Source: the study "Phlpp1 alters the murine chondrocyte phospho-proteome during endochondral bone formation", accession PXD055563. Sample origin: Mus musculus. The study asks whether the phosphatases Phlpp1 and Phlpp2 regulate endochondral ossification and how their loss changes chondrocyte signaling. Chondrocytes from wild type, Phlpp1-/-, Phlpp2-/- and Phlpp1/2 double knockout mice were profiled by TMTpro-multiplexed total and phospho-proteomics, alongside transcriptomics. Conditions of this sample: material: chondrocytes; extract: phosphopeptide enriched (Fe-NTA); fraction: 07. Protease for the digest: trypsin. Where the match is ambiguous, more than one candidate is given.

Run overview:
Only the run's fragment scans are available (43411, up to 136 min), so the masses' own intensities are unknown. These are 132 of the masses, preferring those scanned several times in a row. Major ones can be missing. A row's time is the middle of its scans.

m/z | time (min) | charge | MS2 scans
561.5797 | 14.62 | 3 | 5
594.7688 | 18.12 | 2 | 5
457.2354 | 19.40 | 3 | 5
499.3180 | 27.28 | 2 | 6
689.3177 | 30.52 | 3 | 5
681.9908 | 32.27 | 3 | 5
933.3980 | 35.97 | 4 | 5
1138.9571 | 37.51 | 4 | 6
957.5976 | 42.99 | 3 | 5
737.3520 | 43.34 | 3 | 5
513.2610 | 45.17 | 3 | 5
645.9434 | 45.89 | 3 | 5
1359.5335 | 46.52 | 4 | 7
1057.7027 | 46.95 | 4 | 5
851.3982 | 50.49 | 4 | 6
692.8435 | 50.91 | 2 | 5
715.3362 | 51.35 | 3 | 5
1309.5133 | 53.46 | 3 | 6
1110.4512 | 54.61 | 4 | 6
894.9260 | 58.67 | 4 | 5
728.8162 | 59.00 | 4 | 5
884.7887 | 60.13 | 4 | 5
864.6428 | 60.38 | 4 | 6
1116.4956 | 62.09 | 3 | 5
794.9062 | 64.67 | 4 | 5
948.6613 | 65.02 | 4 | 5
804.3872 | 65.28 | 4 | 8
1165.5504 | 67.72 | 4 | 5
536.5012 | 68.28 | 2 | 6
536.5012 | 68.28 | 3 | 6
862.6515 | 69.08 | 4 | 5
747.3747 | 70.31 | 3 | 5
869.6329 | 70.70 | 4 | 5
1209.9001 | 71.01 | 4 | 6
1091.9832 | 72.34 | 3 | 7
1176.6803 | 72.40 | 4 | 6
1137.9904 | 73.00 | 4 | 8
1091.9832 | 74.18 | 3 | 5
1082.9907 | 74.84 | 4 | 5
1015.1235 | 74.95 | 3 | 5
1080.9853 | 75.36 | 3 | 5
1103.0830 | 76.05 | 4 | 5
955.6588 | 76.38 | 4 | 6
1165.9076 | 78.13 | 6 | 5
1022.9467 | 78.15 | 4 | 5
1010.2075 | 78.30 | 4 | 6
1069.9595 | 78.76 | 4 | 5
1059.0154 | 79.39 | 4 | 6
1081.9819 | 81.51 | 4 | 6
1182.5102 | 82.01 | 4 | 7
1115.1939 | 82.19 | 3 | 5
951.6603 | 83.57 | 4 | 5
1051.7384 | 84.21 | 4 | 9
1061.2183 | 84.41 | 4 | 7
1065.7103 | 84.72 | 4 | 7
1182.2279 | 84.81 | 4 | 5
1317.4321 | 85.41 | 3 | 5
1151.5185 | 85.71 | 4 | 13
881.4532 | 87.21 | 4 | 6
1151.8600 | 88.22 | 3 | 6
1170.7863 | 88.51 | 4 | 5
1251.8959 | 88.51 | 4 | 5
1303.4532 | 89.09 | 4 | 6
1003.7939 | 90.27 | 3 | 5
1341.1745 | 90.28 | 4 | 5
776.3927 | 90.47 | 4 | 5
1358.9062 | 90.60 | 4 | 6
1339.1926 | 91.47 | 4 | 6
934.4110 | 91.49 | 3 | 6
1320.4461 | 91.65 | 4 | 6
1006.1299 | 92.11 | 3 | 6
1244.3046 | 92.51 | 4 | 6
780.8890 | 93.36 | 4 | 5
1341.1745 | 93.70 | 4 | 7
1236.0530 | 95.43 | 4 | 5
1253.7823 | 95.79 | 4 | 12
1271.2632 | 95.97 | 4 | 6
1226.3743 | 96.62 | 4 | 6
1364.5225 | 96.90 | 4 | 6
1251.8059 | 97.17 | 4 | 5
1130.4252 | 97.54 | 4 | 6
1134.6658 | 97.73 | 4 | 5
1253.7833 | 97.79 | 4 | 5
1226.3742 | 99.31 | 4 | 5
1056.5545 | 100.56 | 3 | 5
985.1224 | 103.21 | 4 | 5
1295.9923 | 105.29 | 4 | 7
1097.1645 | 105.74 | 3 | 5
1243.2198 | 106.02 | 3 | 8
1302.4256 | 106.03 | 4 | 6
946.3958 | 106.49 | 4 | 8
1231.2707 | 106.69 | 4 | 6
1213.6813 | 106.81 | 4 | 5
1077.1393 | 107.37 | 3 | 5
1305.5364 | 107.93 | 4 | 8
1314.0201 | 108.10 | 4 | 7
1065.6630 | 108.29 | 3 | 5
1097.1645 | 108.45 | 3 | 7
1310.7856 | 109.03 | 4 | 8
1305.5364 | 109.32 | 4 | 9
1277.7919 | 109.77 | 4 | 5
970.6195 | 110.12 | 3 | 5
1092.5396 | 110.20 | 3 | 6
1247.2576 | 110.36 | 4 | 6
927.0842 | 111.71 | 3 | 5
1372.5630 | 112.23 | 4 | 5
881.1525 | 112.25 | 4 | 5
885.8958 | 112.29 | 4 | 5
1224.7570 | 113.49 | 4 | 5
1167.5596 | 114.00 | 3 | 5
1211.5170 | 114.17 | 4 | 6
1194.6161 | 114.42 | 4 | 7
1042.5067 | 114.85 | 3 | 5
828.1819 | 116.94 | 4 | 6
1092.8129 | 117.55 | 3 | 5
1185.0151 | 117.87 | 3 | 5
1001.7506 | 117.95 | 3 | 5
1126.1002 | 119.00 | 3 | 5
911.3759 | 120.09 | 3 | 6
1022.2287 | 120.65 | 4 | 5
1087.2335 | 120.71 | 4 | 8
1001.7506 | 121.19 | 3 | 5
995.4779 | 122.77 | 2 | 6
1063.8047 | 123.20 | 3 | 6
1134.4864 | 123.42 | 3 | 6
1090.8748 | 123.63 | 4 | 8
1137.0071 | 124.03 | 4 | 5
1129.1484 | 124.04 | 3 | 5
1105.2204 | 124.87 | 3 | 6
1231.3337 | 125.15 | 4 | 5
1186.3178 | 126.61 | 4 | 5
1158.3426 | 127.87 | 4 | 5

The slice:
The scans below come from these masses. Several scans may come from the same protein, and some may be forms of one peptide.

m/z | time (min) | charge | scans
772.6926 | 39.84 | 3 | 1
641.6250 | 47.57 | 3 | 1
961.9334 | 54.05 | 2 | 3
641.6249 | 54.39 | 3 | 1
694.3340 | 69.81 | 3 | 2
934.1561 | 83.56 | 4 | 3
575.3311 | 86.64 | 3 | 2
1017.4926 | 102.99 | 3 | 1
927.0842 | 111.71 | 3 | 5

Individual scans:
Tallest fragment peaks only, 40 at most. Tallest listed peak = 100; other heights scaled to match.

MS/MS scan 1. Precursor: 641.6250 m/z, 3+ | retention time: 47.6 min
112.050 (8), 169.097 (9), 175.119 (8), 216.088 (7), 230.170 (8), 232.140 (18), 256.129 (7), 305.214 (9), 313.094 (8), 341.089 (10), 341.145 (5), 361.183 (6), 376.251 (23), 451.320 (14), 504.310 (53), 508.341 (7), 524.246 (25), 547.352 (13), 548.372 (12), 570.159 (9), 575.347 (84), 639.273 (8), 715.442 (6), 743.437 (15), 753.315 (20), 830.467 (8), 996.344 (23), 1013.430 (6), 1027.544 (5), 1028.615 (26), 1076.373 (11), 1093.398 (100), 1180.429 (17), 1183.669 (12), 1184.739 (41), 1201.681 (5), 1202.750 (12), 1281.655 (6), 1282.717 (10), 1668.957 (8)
First choice: [TMTpro]-AQAPASPY[Phospho]NDYEGR
Probability correct: 0.99
Assigned peaks:
y1 175.119
y2 232.140
y3 361.183
y4 524.246
y5 639.273
y6 753.315
y7 996.344
y8 1093.398
y9 1180.429
b1 376.251
b2 504.310
b3 575.347
b5 743.437
b6 830.467
y8-NH3 1076.373
a3 547.352
a5 715.442
int AP 169.097
int PAS 256.129
int PY[Phospho]-CO 313.094
int PY[Phospho] 341.089
int PY[Phospho]ND 570.159
cleaved tag 305.214

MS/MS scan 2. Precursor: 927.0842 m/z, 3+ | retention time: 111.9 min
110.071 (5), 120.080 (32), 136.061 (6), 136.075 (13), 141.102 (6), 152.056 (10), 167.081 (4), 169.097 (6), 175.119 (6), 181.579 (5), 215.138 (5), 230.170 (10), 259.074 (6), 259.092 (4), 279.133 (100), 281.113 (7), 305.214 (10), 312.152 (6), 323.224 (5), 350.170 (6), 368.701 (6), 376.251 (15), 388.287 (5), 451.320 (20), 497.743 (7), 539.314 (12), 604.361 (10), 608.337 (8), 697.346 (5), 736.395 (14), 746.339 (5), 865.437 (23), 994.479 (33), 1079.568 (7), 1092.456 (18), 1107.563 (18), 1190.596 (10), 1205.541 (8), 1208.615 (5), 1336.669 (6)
First choice: [TMTpro]-AYS[Phospho]QEEITQGLEM[Oxidation]GDTLYAPY
Probability correct: 0.99
Assigned peaks:
y2 279.133
y3 350.170
b1 376.251
b2 539.314
b6 1092.456
b7 1205.541
b3-H3PO4 608.337
b4-H3PO4 736.395
b5-H3PO4 865.437
b6-H3PO4 994.479
b7-H3PO4 1107.563
b8-H3PO4 1208.615
b9-H3PO4 1336.669
int AP-CO 141.102
int AP 169.097
int IT 215.138
int EE 259.092
Y immonium 136.075
cleaved tag 305.214

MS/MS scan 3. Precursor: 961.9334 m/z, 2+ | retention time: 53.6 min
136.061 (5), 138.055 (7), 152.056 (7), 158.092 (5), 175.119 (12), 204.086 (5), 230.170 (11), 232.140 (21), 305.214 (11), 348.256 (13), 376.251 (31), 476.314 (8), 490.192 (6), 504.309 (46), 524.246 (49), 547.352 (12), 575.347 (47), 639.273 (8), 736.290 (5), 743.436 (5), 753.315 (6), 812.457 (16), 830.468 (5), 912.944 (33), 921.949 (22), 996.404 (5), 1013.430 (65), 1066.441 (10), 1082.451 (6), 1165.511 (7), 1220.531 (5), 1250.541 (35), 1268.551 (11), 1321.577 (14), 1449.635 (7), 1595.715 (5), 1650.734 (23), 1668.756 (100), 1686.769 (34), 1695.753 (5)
The same neutral mass as scan 1, in a different charge state, but 6 min later. A modification may sit on another residue here, which would move the fragments between the two sites. Shared peaks include that scan's b2, b3, b5, y1, y2, y4, y5 and y6.
First choice: [TMTpro]-AQAPAS[Phospho]PYNDYEGR
Probability correct: 0.99
Assigned peaks:
y1 175.119
y2 232.140
y4 524.246
y5 639.273
y6 753.315
y8 1013.430
b1 376.251
b2 504.309
b3 575.347
b5 743.436
y1-NH3 158.092
y6-NH3 736.290
y8-NH3 996.404
y9-H3PO4 1082.451
y11-H3PO4 1250.541
y12-H3PO4 1321.577
y13-H3PO4 1449.635
b6-H3PO4 812.457
a1 348.256
a2 476.314
a3 547.352
precursor-H3PO4²⁺ 912.944
int PYND 490.192
cleaved tag 305.214

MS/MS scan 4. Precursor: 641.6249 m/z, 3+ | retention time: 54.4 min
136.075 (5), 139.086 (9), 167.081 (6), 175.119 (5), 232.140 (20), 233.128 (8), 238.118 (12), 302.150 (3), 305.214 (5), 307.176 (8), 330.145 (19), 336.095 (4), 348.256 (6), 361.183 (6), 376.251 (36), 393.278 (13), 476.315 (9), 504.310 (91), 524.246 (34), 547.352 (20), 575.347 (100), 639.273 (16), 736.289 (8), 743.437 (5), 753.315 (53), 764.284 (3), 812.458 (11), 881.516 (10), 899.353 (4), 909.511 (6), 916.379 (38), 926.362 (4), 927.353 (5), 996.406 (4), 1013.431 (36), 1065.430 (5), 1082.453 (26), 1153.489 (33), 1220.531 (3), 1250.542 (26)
The same precursor as scan 1, but 7 min later. A modification may sit on another residue here, which would move the fragments between the two sites. Shared peaks include that scan's b3, b5, y1, y2, y3, y4, y5 and y6.
First choice: [TMTpro]-AQAPAS[Phospho]PYNDYEGR
Probability correct: 0.99
Assigned peaks:
y1 175.119
y2 232.140
y3 361.183
y4 524.246
y5 639.273
y6 753.315
y7 916.379
y8 1013.431
b1 376.251
b2 504.310
b3 575.347
b5 743.437
y6-NH3 736.289
y7-NH3 899.353
y8-NH3 996.406
y9-H3PO4 1082.453
y10-H3PO4 1153.489
y11-H3PO4 1250.542
b6-H3PO4 812.458
b7-H3PO4 909.511
a1 348.256
a2 476.315
a3 547.352
int PAS[Phospho] 336.095
Y immonium 136.075
cleaved tag 305.214

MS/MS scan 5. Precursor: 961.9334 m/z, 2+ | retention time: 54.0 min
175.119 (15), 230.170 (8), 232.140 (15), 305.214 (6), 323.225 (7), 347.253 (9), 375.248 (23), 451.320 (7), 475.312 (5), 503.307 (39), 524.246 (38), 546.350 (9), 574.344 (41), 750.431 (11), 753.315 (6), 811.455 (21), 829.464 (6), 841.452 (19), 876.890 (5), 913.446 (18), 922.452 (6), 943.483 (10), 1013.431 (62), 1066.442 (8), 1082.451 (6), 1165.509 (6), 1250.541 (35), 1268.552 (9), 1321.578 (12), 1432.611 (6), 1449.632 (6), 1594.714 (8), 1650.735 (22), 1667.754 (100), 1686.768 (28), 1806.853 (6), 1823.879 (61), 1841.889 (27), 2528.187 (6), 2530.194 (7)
Same precursor as scan 3 and at about the same time. Shared peaks include that scan's y1, y2, y4, y6 and y8.
First choice: [TMTpro]-AQAPAS[Phospho]PYNDYEGR
Probability correct: 0.99
Assigned peaks:
y1 175.119
y2 232.140
y4 524.246
y6 753.315
y8 1013.431
y9-H3PO4 1082.451
y11-H3PO4 1250.541
y12-H3PO4 1321.578
y13-H3PO4 1449.632
cleaved tag 305.214

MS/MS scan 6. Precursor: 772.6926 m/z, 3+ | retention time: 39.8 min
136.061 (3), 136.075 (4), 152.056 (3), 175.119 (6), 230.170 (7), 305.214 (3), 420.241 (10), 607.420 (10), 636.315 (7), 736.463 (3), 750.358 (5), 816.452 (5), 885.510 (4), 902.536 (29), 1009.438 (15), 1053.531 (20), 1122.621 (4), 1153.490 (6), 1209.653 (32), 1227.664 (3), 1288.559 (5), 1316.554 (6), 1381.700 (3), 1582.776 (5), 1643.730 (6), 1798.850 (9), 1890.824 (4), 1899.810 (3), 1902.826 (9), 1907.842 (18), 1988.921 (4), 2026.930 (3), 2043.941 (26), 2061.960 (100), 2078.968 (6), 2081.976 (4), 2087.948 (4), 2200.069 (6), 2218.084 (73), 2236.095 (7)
First choice: [TMTpro]-DSENSGDSGYPS[Phospho]EK[TMTpro]R
Probability correct: 0.99
Assigned peaks:
y1 175.119
y2 607.420
y3 736.463
b1 420.241
b3 636.315
b4 750.358
b7 1009.438
b9 1153.490
b10 1316.554
y5-H3PO4 902.536
y7-H3PO4 1122.621
y8-H3PO4 1209.653
y10-H3PO4 1381.700
y12-H3PO4 1582.776
y14-H3PO4 1798.850
a10 1288.559
Y immonium 136.075
cleaved tag 305.214

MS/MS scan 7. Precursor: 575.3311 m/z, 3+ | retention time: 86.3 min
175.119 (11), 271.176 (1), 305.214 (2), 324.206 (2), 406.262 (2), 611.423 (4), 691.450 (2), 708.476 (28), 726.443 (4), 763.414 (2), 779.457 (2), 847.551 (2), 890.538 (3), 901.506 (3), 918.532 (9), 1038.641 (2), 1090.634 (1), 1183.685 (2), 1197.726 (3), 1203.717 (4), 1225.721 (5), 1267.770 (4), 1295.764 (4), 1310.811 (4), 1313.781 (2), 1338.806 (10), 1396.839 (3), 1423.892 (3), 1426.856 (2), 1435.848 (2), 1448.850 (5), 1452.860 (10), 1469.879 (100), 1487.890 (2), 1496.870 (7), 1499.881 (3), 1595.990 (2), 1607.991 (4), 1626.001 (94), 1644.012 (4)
First choice: [TMTpro]-TLS[Phospho]SSRPPLLLR
Probability correct: 0.85
Other contenders: [TMTpro]-TLSSS[Phospho]RPPLLLR, 0.05; [TMTpro]-TLSS[Phospho]SRPPLLLR, 0.05
Assigned peaks under the best match:
y1 175.119
y5 611.423
y6 708.476
y9 1038.641
b1 406.262
y2-NH3 271.176
y6-NH3 691.450
y7-NH3 847.551
b6-H3PO4 918.532
b9-H3PO4 1225.721
b10-H3PO4 1338.806
b11-H3PO4²⁺ 726.443
cleaved tag 305.214

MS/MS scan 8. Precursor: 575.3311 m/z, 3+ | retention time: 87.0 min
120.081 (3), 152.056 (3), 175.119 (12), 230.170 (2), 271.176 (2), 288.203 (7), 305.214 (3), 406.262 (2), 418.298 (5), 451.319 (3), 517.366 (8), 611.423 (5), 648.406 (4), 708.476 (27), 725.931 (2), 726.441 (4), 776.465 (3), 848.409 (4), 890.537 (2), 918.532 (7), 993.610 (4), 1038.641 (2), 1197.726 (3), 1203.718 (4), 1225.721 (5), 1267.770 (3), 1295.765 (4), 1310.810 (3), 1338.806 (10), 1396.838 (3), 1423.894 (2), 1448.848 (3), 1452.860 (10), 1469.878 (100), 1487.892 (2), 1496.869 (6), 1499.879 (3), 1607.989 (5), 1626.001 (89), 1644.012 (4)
Same precursor as scan 7. Recurring here: scan 7's b1, y1, y5, y6 and y9.
First choice: [TMTpro]-TLS[Phospho]SSRPPLLLR
Probability correct: 0.85
Other contenders: [TMTpro]-TLSSS[Phospho]RPPLLLR, 0.05; [TMTpro]-TLSS[Phospho]SRPPLLLR, 0.05
Assigned peaks under the best match:
y1 175.119
y2 288.203
y5 611.423
y6 708.476
y9 1038.641
b1 406.262
y2-NH3 271.176
b6-H3PO4 918.532
b9-H3PO4 1225.721
b10-H3PO4 1338.806
b11-H3PO4²⁺ 726.441
cleaved tag 305.214

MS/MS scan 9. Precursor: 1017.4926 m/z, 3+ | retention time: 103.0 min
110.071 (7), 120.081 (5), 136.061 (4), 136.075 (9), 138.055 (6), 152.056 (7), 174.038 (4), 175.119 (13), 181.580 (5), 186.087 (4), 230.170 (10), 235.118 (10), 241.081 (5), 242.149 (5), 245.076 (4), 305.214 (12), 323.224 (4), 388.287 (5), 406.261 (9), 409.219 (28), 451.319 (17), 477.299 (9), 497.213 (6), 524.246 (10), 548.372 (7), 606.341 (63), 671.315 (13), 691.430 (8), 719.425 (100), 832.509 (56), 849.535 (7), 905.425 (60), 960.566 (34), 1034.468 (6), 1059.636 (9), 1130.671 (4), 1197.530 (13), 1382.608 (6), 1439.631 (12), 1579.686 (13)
First choice: [TMTpro]-TAELLQVANYGM[Oxidation]GGQYEPHFDFSR
Probability correct: 0.99
Assigned peaks:
y1 175.119
y3 409.219
y4 524.246
y5 671.315
y7 905.425
y8 1034.468
y9 1197.530
y11 1382.608
y12 1439.631
b1 406.261
b2 477.299
b3 606.341
b4 719.425
b5 832.509
b6 960.566
b7 1059.636
b8 1130.671
y14-CH4SO 1579.686
a4 691.430
int AN 186.087
int PH 235.118
int LQ 242.149
int PHFD 497.213
H immonium 110.071
F immonium 120.081
Y immonium 136.075
cleaved tag 305.214

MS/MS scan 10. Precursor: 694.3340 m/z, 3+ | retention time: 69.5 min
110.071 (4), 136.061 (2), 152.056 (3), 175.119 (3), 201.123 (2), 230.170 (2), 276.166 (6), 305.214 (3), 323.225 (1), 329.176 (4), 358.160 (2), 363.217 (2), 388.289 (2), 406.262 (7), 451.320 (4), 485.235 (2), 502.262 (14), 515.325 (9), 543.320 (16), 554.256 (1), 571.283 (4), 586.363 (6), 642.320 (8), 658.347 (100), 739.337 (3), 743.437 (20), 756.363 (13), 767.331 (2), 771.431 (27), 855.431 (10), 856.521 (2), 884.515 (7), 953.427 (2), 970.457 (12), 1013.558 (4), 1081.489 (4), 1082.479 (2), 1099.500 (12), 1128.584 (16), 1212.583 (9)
First choice: [TMTpro]-THDILEDVNAS[Phospho]PETR
Probability correct: 0.99
Assigned peaks:
y1 175.119
y2 276.166
y4 502.262
b1 406.262
b2 543.320
b3 658.347
b4 771.431
b5 884.515
b6 1013.558
b7 1128.584
y4-NH3 485.235
y5-H3PO4 571.283
y6-H3PO4 642.320
y7-H3PO4 756.363
y8-H3PO4 855.431
y9-H3PO4 970.457
y10-H3PO4 1099.500
y11-H3PO4 1212.583
a2 515.325
a4 743.437
a5 856.521
int LED 358.160
H immonium 110.071
cleaved tag 305.214

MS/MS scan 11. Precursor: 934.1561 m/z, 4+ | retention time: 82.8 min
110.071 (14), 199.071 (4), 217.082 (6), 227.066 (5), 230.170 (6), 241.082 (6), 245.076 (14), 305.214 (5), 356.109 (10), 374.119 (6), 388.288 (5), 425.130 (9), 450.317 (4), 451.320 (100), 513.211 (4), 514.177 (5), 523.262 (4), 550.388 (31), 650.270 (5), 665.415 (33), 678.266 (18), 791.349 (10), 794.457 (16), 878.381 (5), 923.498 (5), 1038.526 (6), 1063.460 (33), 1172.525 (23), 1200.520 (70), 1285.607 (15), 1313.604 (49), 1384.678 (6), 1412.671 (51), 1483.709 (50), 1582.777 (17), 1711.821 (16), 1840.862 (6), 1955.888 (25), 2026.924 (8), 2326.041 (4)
First choice: no peptide assigned

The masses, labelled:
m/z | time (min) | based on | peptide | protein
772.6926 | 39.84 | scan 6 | [TMTpro]-DSENSGDSGYPS[Phospho]EK[TMTpro]R | Eef2k
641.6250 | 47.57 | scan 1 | [TMTpro]-AQAPASPY[Phospho]NDYEGR | Gprc5a
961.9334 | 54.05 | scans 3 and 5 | [TMTpro]-AQAPAS[Phospho]PYNDYEGR | Gprc5a
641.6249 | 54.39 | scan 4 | [TMTpro]-AQAPAS[Phospho]PYNDYEGR | Gprc5a
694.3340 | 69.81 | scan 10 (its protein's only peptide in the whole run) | [TMTpro]-THDILEDVNAS[Phospho]PETR | Ncoa3 (rests on one peptide)
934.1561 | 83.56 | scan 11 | unassigned | -
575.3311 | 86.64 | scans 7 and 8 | [TMTpro]-TLS[Phospho]SSRPPLLLR (site uncertain) | Eef2k
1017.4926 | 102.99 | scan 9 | [TMTpro]-TAELLQVANYGM[Oxidation]GGQYEPHFDFSR | P4ha2
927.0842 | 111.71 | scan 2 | [TMTpro]-AYS[Phospho]QEEITQGLEM[Oxidation]GDTLYAPY | Gprc5a

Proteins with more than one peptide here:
- Scans 1, 2, 3, 4 and 5: 2 peptides of Retinoic acid-induced protein 3 (Gprc5a, Q8BHL4). These scans cover residues 301-321 and 339-352 of its 356 residues.
- Scans 6, 7 and 8: 2 peptides of Eukaryotic elongation factor 2 kinase (Eef2k, O08796). These scans cover residues 363-374 and 433-447 of its 724 residues.